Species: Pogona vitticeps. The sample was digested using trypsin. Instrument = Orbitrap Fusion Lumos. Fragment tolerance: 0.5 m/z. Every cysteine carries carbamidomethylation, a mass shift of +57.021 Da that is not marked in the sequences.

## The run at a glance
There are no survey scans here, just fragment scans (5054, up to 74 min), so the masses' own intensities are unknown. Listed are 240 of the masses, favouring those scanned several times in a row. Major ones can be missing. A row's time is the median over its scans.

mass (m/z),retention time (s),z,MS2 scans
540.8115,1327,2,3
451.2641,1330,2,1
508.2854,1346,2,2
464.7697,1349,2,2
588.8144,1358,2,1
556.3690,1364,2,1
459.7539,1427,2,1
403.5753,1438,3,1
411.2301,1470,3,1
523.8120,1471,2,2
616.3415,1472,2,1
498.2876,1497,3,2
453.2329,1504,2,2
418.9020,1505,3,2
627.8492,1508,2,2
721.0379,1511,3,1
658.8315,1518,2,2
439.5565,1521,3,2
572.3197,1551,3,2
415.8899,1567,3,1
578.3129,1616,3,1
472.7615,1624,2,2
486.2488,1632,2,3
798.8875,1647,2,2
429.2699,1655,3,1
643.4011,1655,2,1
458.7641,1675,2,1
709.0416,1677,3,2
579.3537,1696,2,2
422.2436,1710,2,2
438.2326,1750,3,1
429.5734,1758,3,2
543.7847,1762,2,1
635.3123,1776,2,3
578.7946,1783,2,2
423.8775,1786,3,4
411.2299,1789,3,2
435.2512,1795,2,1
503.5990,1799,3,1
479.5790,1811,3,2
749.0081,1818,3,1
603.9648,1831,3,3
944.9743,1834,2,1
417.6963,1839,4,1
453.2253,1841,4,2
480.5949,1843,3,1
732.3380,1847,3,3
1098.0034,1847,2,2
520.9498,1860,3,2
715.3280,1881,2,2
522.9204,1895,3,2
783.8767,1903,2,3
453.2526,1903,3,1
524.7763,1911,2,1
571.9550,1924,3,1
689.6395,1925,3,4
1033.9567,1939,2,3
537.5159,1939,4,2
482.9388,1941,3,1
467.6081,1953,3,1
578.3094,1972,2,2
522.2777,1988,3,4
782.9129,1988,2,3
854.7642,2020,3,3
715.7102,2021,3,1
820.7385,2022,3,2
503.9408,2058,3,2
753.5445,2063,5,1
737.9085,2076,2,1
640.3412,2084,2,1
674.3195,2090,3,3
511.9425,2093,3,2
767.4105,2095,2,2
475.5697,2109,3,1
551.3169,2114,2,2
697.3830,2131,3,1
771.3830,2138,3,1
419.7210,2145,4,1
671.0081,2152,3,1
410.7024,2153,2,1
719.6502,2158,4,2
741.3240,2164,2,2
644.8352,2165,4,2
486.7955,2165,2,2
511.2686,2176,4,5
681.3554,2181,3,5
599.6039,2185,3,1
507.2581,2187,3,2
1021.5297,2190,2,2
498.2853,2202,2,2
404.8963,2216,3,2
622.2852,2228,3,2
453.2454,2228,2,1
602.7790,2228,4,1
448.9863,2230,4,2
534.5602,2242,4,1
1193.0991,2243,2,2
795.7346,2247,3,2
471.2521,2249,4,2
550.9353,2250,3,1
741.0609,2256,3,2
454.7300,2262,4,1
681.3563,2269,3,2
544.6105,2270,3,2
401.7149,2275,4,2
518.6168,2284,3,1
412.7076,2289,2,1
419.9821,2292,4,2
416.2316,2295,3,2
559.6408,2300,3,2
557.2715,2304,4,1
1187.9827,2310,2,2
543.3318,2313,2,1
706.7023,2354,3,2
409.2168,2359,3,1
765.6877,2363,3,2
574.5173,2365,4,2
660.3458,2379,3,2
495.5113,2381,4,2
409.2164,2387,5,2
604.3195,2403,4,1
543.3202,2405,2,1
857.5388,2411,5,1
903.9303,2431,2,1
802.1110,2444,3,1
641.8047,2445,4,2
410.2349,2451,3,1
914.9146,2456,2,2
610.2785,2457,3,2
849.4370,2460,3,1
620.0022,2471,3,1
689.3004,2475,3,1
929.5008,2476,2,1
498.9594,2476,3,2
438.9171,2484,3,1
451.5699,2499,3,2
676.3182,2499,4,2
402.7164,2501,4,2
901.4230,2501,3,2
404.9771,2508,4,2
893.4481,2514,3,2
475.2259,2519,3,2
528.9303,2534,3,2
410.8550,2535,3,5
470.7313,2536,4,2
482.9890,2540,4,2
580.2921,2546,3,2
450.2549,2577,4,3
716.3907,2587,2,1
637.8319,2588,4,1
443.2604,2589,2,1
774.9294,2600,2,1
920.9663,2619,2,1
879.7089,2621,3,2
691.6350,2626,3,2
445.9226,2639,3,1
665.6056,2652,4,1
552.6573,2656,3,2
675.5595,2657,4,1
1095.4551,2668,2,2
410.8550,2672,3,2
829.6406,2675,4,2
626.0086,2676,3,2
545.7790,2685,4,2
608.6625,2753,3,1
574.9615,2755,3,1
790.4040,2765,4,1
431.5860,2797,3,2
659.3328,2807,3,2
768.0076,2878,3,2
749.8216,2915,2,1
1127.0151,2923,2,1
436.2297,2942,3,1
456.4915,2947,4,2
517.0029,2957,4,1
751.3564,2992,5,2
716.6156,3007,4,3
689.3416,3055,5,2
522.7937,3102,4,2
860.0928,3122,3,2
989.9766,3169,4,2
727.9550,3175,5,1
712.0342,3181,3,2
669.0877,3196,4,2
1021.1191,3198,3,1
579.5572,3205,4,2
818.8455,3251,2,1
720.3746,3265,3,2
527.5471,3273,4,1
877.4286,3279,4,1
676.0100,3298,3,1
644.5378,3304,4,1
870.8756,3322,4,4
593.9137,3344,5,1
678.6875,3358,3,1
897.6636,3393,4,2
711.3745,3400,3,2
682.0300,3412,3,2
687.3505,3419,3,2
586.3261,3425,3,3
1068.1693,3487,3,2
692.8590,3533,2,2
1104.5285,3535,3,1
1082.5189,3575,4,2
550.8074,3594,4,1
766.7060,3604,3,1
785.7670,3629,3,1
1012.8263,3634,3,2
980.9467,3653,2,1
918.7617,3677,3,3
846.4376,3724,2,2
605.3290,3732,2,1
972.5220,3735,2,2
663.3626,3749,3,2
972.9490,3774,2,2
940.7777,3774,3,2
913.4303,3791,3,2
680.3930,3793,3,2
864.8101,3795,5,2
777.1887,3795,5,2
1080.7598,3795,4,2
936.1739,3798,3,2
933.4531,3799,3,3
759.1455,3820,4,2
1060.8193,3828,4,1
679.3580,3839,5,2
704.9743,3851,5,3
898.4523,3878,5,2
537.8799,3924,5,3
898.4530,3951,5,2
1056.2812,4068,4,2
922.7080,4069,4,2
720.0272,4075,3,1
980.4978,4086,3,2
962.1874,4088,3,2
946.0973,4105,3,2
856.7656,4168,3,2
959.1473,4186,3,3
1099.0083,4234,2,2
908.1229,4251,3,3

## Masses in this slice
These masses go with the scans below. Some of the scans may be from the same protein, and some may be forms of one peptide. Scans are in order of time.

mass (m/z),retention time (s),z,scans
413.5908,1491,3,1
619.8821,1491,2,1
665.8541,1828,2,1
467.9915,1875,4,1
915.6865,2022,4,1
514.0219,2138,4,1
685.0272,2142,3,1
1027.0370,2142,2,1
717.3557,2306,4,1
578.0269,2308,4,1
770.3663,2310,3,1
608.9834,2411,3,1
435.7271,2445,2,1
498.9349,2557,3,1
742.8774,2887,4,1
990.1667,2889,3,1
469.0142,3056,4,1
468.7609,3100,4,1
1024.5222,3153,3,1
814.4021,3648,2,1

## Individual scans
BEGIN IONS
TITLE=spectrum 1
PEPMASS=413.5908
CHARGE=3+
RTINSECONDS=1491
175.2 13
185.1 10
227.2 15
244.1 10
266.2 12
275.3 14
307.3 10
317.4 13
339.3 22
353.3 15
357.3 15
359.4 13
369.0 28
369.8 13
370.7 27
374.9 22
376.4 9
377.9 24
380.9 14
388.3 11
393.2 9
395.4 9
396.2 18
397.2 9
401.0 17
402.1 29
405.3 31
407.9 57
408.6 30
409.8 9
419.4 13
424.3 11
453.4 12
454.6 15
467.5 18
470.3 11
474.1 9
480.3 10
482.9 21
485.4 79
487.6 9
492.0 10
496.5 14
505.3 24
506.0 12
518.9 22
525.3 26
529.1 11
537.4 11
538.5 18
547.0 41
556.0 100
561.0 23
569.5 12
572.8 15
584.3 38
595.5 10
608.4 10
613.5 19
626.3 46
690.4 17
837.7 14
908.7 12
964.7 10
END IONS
Assignments:
y(2)	275.3
y(3)	388.3
y(4)	485.4
y(5)	613.5
y(5)++	307.3
y(7)	837.7
y(7)++	419.4
y(8)	908.7
y(9)++	505.3
y(10)++	556.0
b(4)	402.1
b(6)	626.3
b(7)++	377.9
b(9)	964.7
b(9)++	482.9
b(10)++	547.0
precursor-H2O+++	407.9
Proposed sequence: KTTASHKPLKK
Reliability: almost certain, 99%

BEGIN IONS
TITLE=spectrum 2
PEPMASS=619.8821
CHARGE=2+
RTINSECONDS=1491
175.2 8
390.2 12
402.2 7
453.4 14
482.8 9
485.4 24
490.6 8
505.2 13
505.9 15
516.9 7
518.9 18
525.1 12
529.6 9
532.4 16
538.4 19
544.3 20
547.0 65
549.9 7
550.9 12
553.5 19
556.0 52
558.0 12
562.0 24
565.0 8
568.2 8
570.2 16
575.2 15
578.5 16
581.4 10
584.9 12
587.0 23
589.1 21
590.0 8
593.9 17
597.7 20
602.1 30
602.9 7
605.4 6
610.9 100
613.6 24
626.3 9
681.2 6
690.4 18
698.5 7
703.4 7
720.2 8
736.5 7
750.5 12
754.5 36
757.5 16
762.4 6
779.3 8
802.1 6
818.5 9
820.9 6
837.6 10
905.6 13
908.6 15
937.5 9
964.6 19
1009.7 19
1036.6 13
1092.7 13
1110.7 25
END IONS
Same neutral mass as scan 1, at another charge and at about the same time. Shared peaks include that scan's b(4), b(6), b(9), y(4), y(5), y(7), y(8) and y(10)++.
Assignments:
y(4)	485.4
y(5)	613.6
y(6)	750.5
y(7)	837.6
y(8)	908.6
y(9)	1009.7
y(10)	1110.7
y(10)++	556.0
b(4)	402.2
b(6)	626.3
b(7)	754.5
b(9)	964.6
b(10)	1092.7
b(7)-H2O	736.5
b(10)++ or y(10)-H2O++	547.0
precursor-H2O++	610.9
Proposed sequence: KTTASHKPLKK
Reliability: almost certain, 99%

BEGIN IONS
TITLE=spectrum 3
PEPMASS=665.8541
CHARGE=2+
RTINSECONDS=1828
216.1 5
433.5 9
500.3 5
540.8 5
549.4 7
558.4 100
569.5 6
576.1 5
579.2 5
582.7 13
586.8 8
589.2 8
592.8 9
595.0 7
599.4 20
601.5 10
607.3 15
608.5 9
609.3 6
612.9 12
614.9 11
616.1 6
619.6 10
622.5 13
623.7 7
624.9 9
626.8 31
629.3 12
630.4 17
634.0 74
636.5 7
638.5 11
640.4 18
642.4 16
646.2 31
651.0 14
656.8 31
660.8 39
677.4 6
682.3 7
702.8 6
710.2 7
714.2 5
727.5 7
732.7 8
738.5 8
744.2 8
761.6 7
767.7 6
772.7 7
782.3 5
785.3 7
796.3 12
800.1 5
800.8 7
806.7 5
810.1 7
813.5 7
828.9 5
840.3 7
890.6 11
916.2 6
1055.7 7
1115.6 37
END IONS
Assignments:
y(5)	599.4
y(6)	727.5
y(7)	890.6
y(9)	1115.6
y(9)++	558.4
y(10)++	622.5
b(2)	216.1
b(9)	1055.7
b(10)++	592.8
precursor-H2O++	656.8
Proposed sequence: SKPQYKPPEEK
Reliability: almost certain, 99%

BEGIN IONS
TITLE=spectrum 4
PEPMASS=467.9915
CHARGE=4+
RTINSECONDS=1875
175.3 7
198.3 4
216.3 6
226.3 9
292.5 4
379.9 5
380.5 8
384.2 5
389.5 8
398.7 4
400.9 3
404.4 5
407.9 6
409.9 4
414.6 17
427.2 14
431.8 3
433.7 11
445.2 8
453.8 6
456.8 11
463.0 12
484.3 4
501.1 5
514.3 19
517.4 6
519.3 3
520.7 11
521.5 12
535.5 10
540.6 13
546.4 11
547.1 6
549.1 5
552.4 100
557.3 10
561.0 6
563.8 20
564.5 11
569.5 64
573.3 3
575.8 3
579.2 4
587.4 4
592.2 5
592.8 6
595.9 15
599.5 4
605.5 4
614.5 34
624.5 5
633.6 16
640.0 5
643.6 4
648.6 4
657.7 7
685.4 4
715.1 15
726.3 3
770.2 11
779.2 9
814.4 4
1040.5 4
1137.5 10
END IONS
Assignments:
y(1)	175.3
y(4)	557.3
y(5)	685.4
y(6)	814.4
y(8)	1040.5
y(8)++	520.7
y(9)	1137.5
y(9)++	569.5
y(10)++	633.6
y(11)++	715.1
y(12)++	779.2
y(13)+++	552.4
b(10)++	592.8
Proposed sequence: SKPQYKPPEEKMNHR
Reliability: almost certain, 99%

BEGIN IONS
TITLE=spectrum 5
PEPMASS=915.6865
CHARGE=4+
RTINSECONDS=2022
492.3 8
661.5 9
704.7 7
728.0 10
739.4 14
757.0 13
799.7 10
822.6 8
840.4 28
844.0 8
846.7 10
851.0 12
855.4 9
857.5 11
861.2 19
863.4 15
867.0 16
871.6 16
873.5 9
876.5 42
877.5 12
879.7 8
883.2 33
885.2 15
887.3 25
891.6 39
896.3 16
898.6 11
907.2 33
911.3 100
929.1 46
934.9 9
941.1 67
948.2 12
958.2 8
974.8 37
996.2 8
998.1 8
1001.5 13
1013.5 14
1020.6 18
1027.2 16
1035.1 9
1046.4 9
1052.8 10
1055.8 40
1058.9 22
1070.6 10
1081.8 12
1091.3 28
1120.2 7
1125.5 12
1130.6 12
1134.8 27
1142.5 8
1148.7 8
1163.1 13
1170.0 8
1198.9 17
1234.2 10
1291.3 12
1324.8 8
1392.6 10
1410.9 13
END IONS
Assignments:
y(4)	492.3
y(8)	876.5
y(9)	1013.5
y(10)	1142.5
y(20)++	1027.2
y(21)++	1055.8
y(22)++	1091.3
y(22)+++	728.0
y(23)++	1134.8
y(23)+++	757.0
y(24)++	1170.0
y(25)++	1198.9
y(25)+++	799.7
y(26)++	1234.2
y(28)++	1291.3
y(28)+++	861.2
y(31)++	1410.9
y(31)+++	941.1
y(32)+++	974.8
y(34)+++	1058.9
b(8)	739.4
b(9)	840.4
b(16)++	661.5
b(32)+++	929.1
b(9)-H2O	822.6
b(31)+++ or b(22)++	883.2
b(17) or b(32)++	1392.6
precursor-H2O++++	911.3
y(8) M+1	877.5
Proposed sequence: ATSGAVDHTPAAGGAGASAGGTKGGHASSKEHPTADSVMR
Reliability: almost certain, 99%

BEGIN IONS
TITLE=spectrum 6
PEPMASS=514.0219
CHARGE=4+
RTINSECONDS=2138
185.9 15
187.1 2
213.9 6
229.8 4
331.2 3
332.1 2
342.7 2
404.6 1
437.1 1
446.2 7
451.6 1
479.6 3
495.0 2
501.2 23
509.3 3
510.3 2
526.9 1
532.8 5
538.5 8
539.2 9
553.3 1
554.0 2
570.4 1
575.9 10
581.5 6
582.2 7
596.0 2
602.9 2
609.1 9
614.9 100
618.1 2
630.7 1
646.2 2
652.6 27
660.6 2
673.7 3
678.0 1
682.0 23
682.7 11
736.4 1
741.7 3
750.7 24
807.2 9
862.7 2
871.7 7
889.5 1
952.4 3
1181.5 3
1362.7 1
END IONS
Assignments:
y(10)++	618.1
y(12)	1362.7
y(12)++	682.0
y(13)++	750.7
y(14)++	807.2
y(14)+++	538.5
y(15)+++	581.5
Proposed sequence: VIVEIHGAETDNDKKQTR
Reliability: almost certain, 99%

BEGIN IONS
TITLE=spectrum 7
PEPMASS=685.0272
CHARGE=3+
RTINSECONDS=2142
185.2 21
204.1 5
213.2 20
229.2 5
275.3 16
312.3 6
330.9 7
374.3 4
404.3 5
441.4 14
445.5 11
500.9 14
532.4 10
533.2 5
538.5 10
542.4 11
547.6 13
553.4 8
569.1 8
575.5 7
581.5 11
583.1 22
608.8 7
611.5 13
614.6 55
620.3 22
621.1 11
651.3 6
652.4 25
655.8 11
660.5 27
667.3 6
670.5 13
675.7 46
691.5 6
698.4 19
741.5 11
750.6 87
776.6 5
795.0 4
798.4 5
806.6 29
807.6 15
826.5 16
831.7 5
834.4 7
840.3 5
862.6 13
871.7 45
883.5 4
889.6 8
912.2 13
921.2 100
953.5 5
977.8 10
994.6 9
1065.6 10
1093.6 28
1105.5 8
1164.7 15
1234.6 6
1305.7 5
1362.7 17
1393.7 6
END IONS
The same neutral mass as scan 6, in a different charge state and at about the same time. Shared peaks include that scan's y(12), y(13)++, y(14)+++ and y(15)+++.
Assignments:
y(3)	404.3
y(4)	532.4
y(5)	660.5
y(5)++	330.9
y(7)	889.6
y(7)++	445.5
y(9)	1105.5
y(9)++	553.4
y(10)	1234.6
y(11)	1305.7
y(12)	1362.7
y(13)++	750.6
y(13)+++	500.9
y(14)+++	538.5
y(15)++	871.7
y(15)+++	581.5
y(16)++	921.2
y(16)+++	614.6
y(17)++	977.8
y(17)+++	652.4
b(2)	213.2
b(3)	312.3
b(4)	441.4
b(6)	691.5
b(11)	1164.7
b(11)++	583.1
b(13)	1393.7
y(13)-H2O++	741.5
y(15)-H2O++	862.6
y(16)-H2O++	912.2
a(2)	185.2
y(4) M+1	533.2
Proposed sequence: VIVEIHGAETDNDKKQTR
Reliability: almost certain, 99%

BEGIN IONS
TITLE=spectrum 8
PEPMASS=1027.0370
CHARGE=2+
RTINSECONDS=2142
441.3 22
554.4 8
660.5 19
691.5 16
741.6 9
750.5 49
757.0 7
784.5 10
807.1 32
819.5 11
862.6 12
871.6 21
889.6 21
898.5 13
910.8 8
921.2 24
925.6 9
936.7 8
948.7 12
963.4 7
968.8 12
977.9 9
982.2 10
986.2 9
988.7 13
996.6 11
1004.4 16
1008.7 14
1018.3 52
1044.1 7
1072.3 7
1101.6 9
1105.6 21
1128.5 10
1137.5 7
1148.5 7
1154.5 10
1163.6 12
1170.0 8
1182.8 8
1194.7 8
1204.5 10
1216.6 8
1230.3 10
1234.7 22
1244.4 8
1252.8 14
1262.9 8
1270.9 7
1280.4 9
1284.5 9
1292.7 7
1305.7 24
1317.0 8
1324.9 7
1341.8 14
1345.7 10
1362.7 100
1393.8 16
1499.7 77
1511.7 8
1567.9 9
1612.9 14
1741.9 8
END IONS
Same neutral mass as scan 7, in a different charge state and at about the same time. Shared peaks include scan 7's y(5), y(7), y(9), y(10), y(11), y(12), y(13)++ and y(16)++.
Assignments:
y(5)	660.5
y(7)	889.6
y(9)	1105.6
y(10)	1234.7
y(11)	1305.7
y(12)	1362.7
y(13)	1499.7
y(13)++	750.5
y(14)	1612.9
y(14)++	807.1
y(15)	1741.9
y(16)++	921.2
b(4)	441.3
b(5)	554.4
b(6)	691.5
b(8)	819.5
b(9)	948.7
b(13)	1393.8
y(10)-H2O	1216.6
y(12)-NH3	1345.7
y(15)-H2O++	862.6
y(7)-H2O or y(15)++	871.6
precursor-H2O++	1018.3
Proposed sequence: VIVEIHGAETDNDKKQTR
Reliability: almost certain, 99%

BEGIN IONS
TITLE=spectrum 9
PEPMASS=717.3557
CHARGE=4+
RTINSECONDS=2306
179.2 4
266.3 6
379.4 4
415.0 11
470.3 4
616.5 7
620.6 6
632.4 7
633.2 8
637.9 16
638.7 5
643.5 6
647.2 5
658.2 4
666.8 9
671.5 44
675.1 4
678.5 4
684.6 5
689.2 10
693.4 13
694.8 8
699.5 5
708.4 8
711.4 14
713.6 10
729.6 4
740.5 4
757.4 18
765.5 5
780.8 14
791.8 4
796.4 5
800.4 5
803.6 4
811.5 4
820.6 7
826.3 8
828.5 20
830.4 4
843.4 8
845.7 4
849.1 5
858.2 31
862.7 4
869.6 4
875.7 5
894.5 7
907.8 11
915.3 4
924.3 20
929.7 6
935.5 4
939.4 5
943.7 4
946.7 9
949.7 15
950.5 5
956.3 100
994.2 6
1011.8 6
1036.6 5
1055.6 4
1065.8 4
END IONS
Assignments: -
Proposed sequence: no confident match

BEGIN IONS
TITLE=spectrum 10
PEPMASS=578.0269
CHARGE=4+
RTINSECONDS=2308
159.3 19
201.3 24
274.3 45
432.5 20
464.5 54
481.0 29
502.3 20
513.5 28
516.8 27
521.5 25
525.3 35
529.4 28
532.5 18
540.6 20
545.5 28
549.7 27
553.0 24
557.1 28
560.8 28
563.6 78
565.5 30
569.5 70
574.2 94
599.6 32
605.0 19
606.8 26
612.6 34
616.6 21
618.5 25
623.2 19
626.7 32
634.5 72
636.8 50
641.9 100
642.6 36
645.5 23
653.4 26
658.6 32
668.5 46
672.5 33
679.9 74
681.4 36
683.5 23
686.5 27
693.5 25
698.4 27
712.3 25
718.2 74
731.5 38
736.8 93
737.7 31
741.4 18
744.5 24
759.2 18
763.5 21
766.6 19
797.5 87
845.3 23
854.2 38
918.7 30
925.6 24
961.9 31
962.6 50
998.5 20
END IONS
Assignments:
y(4)	464.5
y(5)	563.6
y(6)	634.5
y(7)	797.5
y(8)	925.6
y(11)++	599.6
y(15)++	854.2
y(16)++	918.7
y(17)+++	641.9
b(2)	159.3
b(3)	274.3
b(10)++	557.1
b(18)+++	645.5
y(5)-H2O	545.5
y(15)-H2O++	845.3
Proposed sequence: TGDLSEEDKHSNAKYAVSMAR
Reliability: almost certain, 99%

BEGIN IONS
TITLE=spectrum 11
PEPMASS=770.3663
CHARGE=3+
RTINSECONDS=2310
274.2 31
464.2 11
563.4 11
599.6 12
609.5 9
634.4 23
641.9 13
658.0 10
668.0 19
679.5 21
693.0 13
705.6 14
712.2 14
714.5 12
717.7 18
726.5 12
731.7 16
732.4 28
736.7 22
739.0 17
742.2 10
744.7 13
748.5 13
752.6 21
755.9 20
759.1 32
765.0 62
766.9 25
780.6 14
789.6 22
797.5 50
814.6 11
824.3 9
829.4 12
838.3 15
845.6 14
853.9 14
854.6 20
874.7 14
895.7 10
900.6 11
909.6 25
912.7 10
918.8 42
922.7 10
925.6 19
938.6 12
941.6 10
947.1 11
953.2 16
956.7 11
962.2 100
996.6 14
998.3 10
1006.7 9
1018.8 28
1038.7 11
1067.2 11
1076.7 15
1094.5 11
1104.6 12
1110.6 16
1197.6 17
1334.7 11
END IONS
Same neutral mass as scan 10, in a different charge state and at about the same time. The peaks in common include scan 10's y(4), y(5), y(6), y(7), y(8), y(11)++, y(15)++ and y(16)++.
Assignments:
y(4)	464.2
y(5)	563.4
y(6)	634.4
y(7)	797.5
y(8)	925.6
y(9)	996.6
y(10)	1110.6
y(11)	1197.6
y(11)++	599.6
y(12)	1334.7
y(12)++	668.0
y(14)++	789.6
y(15)++	853.9
y(16)++	918.8
y(17)++	962.2
y(18)++	1018.8
y(20)++	1104.6
b(3)	274.2
b(13)++	693.0
b(10)-H2O	1094.5
b(8)-H2O or b(15)-H2O++	829.4
Proposed sequence: TGDLSEEDKHSNAKYAVSMAR
Reliability: almost certain, 99%

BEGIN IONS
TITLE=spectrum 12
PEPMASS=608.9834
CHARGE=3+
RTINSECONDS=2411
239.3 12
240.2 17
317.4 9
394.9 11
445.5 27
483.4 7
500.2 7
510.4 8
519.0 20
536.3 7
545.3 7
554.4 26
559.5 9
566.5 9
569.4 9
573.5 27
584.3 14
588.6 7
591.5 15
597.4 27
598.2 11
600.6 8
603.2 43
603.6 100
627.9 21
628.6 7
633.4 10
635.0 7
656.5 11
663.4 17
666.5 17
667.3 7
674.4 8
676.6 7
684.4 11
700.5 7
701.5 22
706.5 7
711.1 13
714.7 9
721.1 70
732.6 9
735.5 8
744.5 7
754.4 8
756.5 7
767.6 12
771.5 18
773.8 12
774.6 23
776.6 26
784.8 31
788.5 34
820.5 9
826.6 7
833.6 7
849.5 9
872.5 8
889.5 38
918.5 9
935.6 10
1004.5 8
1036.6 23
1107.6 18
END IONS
Assignments:
y(3)	317.4
y(5)	573.5
y(6)	701.5
y(7)	788.5
y(7)++	394.9
y(8)	889.5
y(9)	1036.6
y(9)++	519.0
y(10)	1107.6
y(11)++	627.9
y(12)++	663.4
y(13)++	721.1
y(14)++	784.8
y(15)+++	566.5
b(4)	500.2
y(6)-NH3	684.4
y(8)-NH3	872.5
b(2)-H2O	239.3
b(2)-NH3	240.2
b(4)-NH3	483.4
b(6)-H2O	700.5
b(8)-H2O	918.5
y(8)++ or y(4)	445.5
y(7)-NH3 or b(7)-H2O	771.5
precursor-H2O+++	603.2
Proposed sequence: QKQDAFAFTSQQKAAR
Reliability: almost certain, 99%

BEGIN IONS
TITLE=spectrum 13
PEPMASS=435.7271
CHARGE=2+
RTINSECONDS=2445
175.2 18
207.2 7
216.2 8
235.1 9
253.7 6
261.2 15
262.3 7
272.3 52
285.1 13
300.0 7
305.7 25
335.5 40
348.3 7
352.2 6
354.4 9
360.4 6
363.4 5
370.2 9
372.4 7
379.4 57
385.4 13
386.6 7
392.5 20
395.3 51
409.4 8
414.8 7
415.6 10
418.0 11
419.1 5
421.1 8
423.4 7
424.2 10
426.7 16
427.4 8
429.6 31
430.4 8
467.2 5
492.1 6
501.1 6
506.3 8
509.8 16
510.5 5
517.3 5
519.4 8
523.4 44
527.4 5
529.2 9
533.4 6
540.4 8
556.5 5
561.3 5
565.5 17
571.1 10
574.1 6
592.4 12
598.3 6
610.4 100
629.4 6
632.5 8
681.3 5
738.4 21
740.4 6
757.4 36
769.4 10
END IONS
Assignments:
y(1)	175.2
y(3)	395.3
y(4)	523.4
y(5)	610.4
y(5)++	305.7
y(6)	757.4
y(6)++	379.4
b(2)	261.2
b(3)	348.3
b(5)	533.4
y(4)-NH3	506.3
y(5)-H2O	592.4
y(6)-NH3	740.4
precursor-H2O++	426.7
Proposed sequence: (ac)-AFSKGYR
Reliability: highly likely, 90%

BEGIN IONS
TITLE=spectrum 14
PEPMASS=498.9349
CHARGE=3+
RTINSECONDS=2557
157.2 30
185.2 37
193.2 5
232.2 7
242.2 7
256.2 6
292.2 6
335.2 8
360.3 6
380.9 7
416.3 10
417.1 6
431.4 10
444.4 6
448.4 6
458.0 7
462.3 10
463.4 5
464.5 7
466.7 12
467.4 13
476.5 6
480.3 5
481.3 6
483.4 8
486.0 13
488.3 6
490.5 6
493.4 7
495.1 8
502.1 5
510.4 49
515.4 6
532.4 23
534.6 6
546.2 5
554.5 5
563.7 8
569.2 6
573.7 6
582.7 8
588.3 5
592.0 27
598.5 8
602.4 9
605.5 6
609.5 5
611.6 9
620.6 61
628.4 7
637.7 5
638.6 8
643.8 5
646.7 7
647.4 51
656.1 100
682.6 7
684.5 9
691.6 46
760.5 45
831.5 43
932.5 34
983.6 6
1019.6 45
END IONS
Assignments:
y(2)	232.2
y(3)	360.3
y(4)	431.4
y(5)	532.4
y(6)	647.4
y(7)	760.5
y(7)++	380.9
y(8)	831.5
y(8)++	416.3
y(9)	932.5
y(9)++	466.7
y(10)	1019.6
y(10)++	510.4
y(11)++	592.0
y(12)++	620.6
y(13)++	656.1
y(14)++	691.6
b(2)	185.2
b(3)	256.2
y(5)-NH3	515.4
y(12)-H2O++	611.6
a(2) or y(1)-H2O	157.2
Proposed sequence: LAAGYSTALDTAKGR
Reliability: almost certain, 99%

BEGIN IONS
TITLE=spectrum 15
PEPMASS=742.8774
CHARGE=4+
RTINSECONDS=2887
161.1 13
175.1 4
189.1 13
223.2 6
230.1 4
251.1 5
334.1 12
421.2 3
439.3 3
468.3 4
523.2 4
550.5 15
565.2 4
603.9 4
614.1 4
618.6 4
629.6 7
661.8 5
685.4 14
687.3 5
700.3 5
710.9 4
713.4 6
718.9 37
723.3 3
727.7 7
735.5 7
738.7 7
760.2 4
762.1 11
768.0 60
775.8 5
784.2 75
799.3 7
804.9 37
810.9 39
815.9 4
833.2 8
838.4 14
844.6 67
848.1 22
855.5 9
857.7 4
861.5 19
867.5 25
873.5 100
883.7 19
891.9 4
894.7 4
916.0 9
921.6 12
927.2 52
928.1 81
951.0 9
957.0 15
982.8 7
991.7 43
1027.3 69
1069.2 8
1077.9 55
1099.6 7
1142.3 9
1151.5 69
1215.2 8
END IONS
Assignments:
y(1)	175.1
y(3)	468.3
y(8)	1099.6
y(8)++	550.5
y(12)++	735.5
y(13)++	784.2
y(14)++	848.1
y(15)++	883.7
y(16)++	927.2
y(17)++	991.7
y(18)++	1027.3
y(18)+++	685.4
y(19)++	1077.9
y(19)+++	718.9
y(20)++	1151.5
y(20)+++	768.0
y(21)++	1215.2
y(21)+++	810.9
y(22)+++	844.6
y(23)+++	873.5
b(2)	189.1
b(4)	439.3
y(20)-H2O++	1142.3
y(24)-H2O+++	921.6
b(3)-H2O	334.1
b(4)-H2O	421.2
a(2)	161.1
Proposed sequence: TSYSTQFTAESAKPALADNKFLEHRR
Reliability: almost certain, 99%

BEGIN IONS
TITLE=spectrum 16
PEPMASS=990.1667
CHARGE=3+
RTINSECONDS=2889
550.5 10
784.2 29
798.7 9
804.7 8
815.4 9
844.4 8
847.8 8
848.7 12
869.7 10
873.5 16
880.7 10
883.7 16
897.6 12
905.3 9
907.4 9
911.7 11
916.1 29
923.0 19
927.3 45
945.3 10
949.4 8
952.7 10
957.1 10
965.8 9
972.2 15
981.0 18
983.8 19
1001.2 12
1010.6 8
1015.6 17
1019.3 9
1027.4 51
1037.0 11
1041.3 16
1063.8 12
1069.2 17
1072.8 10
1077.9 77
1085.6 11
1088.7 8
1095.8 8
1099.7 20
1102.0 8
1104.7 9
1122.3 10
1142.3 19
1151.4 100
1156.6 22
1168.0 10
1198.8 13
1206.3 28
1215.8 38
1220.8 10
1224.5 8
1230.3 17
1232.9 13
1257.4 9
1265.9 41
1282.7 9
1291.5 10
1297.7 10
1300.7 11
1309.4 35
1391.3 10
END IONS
Same neutral mass as scan 15, at another charge and at about the same time. Shared peaks include scan 15's y(8), y(8)++, y(13)++, y(15)++, y(16)++, y(18)++, y(19)++ and y(20)++.
Assignments:
y(8)	1099.7
y(8)++	550.5
y(13)++	784.2
y(15)++	883.7
y(16)++	927.3
y(18)++	1027.4
y(19)++	1077.9
y(20)++	1151.4
y(22)++	1265.9
y(23)++	1309.4
b(7)	815.4
Proposed sequence: TSYSTQFTAESAKPALADNKFLEHRR
Reliability: highly likely, 90%

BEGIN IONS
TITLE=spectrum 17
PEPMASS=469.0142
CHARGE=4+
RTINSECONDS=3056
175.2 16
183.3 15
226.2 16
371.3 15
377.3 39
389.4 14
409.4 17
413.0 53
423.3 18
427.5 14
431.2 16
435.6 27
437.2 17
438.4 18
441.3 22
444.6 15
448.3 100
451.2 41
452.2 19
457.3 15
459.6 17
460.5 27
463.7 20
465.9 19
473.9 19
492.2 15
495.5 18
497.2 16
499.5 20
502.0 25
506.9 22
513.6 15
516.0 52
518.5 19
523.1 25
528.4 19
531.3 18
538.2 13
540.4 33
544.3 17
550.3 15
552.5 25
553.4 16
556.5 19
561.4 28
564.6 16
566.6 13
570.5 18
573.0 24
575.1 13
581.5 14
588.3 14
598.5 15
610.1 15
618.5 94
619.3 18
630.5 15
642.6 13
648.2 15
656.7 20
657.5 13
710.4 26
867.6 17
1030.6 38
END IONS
Assignments:
y(1)	175.2
y(3)	377.3
y(4)	448.3
y(5)	561.4
y(6)	618.5
b(8)	867.6
b(9)	1030.6
b(9)++	516.0
b(10)++	564.6
y(4)-NH3	431.2
b(2)-H2O	226.2
b(9)-H2O++	506.9
a(4)	457.3
a(5)	528.4
y(5)-NH3 or y(15)+++	544.3
y(6) M+1	619.3
Proposed sequence: DKKLAPITYPQGLAMAR
Reliability: almost certain, 99%

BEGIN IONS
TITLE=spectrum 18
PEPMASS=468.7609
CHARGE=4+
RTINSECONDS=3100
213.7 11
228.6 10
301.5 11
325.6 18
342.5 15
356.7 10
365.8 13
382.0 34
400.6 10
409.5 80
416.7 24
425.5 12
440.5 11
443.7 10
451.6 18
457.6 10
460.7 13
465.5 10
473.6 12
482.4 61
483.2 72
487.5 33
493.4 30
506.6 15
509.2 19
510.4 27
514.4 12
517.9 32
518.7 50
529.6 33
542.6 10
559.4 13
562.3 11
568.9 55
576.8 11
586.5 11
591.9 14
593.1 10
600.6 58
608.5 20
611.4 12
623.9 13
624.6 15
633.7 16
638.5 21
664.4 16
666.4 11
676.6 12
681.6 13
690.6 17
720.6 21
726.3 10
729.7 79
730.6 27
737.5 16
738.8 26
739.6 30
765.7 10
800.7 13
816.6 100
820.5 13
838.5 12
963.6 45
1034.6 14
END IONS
Assignments:
y(4)	529.6
y(5)	600.6
y(6)	729.7
y(7)	816.6
y(8)	963.6
y(8)++	482.4
y(9)	1034.6
y(9)++	517.9
y(12)++	690.6
b(6)	608.5
b(7)	737.5
b(8)	838.5
b(5) or y(13)+++	493.4
y(6) M+1	730.6
Proposed sequence: VKPAPDETAFSEALLKR
Reliability: almost certain, 99%

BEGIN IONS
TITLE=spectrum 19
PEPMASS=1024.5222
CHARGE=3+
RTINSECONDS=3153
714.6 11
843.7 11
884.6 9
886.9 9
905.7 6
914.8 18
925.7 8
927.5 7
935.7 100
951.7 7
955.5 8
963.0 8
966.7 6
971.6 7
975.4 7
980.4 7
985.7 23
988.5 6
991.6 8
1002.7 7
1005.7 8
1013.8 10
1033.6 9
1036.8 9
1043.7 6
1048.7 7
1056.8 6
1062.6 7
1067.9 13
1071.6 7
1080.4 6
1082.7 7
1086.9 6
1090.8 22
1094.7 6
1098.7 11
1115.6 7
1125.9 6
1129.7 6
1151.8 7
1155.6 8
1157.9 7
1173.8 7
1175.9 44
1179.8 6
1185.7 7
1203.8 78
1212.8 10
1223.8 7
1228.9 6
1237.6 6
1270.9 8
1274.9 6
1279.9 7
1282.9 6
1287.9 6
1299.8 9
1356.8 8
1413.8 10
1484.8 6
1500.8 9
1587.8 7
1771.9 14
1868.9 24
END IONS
Assignments:
y(8)	714.6
y(9)	843.7
y(10)	914.8
y(11)	985.7
y(12)	1098.7
y(13)	1212.8
y(14)	1299.8
y(15)	1356.8
y(16)	1413.8
y(18)	1587.8
y(20)	1771.9
y(21)	1868.9
y(22)++	991.6
y(26)++	1157.9
b(8)	905.7
b(10)	1033.6
b(11)	1090.8
b(12)	1203.8
b(15)	1484.8
b(25)++	1179.8
b(12)-H2O	1185.7
a(10)	1005.7
a(12)	1175.9
y(20)++ or b(19)++	886.9
y(17) or y(32)++	1500.8
Proposed sequence: ARTLTNTFGAGLPPSSSGGSNLAAESGGGALPR
Reliability: almost certain, 99%

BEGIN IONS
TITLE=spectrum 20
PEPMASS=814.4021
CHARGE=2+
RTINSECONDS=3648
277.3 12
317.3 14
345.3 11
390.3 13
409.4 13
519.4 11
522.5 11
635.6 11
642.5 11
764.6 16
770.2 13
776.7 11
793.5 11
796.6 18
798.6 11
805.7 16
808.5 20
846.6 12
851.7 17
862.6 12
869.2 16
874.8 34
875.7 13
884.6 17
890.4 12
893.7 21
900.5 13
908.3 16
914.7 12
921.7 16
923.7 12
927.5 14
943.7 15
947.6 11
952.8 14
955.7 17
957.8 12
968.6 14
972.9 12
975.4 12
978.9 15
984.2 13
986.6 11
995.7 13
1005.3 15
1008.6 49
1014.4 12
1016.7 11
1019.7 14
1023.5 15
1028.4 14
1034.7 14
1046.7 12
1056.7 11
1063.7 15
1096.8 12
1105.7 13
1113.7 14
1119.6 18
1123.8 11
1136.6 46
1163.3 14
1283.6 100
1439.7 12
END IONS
Assignments:
y(3)	409.4
y(4)	522.5
y(6)	764.6
y(7)	893.7
y(8)	1008.6
y(9)	1136.6
y(10)	1283.6
y(10)++	642.5
y(12)	1439.7
b(4)	345.3
y(9)-NH3	1119.6
b(9)-H2O	975.4
a(4)	317.3
precursor-H2O++	805.7
Proposed sequence: STGVFQDEELLFSR
Reliability: almost certain, 99%

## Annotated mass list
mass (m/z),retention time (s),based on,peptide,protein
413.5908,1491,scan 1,KTTASHKPLKK,MAP6
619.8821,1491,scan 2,KTTASHKPLKK,MAP6
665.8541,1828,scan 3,SKPQYKPPEEK,MAP6
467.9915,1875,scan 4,SKPQYKPPEEKMNHR,MAP6
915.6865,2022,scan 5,ATSGAVDHTPAAGGAGASAGGTKGGHASSKEHPTADSVMR,MAP6
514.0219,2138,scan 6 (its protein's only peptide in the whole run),VIVEIHGAETDNDKKQTR,PLCD1 (rests on one peptide)
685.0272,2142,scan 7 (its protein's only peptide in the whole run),VIVEIHGAETDNDKKQTR,PLCD1 (rests on one peptide)
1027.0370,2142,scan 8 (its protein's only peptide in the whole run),VIVEIHGAETDNDKKQTR,PLCD1 (rests on one peptide)
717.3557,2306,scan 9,unlabelled,-
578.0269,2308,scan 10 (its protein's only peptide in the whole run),TGDLSEEDKHSNAKYAVSMAR,PLS3 (rests on one peptide)
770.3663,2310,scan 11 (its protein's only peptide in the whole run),TGDLSEEDKHSNAKYAVSMAR,PLS3 (rests on one peptide)
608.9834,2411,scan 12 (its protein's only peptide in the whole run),QKQDAFAFTSQQKAAR,ACAA1 (rests on one peptide)
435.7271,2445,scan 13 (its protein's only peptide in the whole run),(ac)-AFSKGYR,SYNJ1 (rests on one peptide)
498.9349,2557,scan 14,LAAGYSTALDTAKGR,MAP6
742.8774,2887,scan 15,TSYSTQFTAESAKPALADNKFLEHRR,MAP6
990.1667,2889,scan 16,TSYSTQFTAESAKPALADNKFLEHRR,MAP6
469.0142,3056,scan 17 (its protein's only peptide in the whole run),DKKLAPITYPQGLAMAR,RAC3 (rests on one peptide)
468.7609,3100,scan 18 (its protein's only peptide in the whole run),VKPAPDETAFSEALLKR,ILF2 (rests on one peptide)
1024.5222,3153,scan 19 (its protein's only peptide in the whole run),ARTLTNTFGAGLPPSSSGGSNLAAESGGGALPR,DMWD (rests on one peptide)
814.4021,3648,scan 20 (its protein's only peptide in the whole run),STGVFQDEELLFSR,WASH complex subunit 2A-like isoform X1 (A0A6J0UX68) (rests on one peptide)

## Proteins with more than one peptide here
- Scans 1, 2, 3, 4, 5, 14, 15 and 16: 6 peptides of Microtubule-associated protein 6 (MAP6, A0A6J0V473). These scans cover residues 81-120, 245-259, 300-340 and 367-377 of its 465 residues.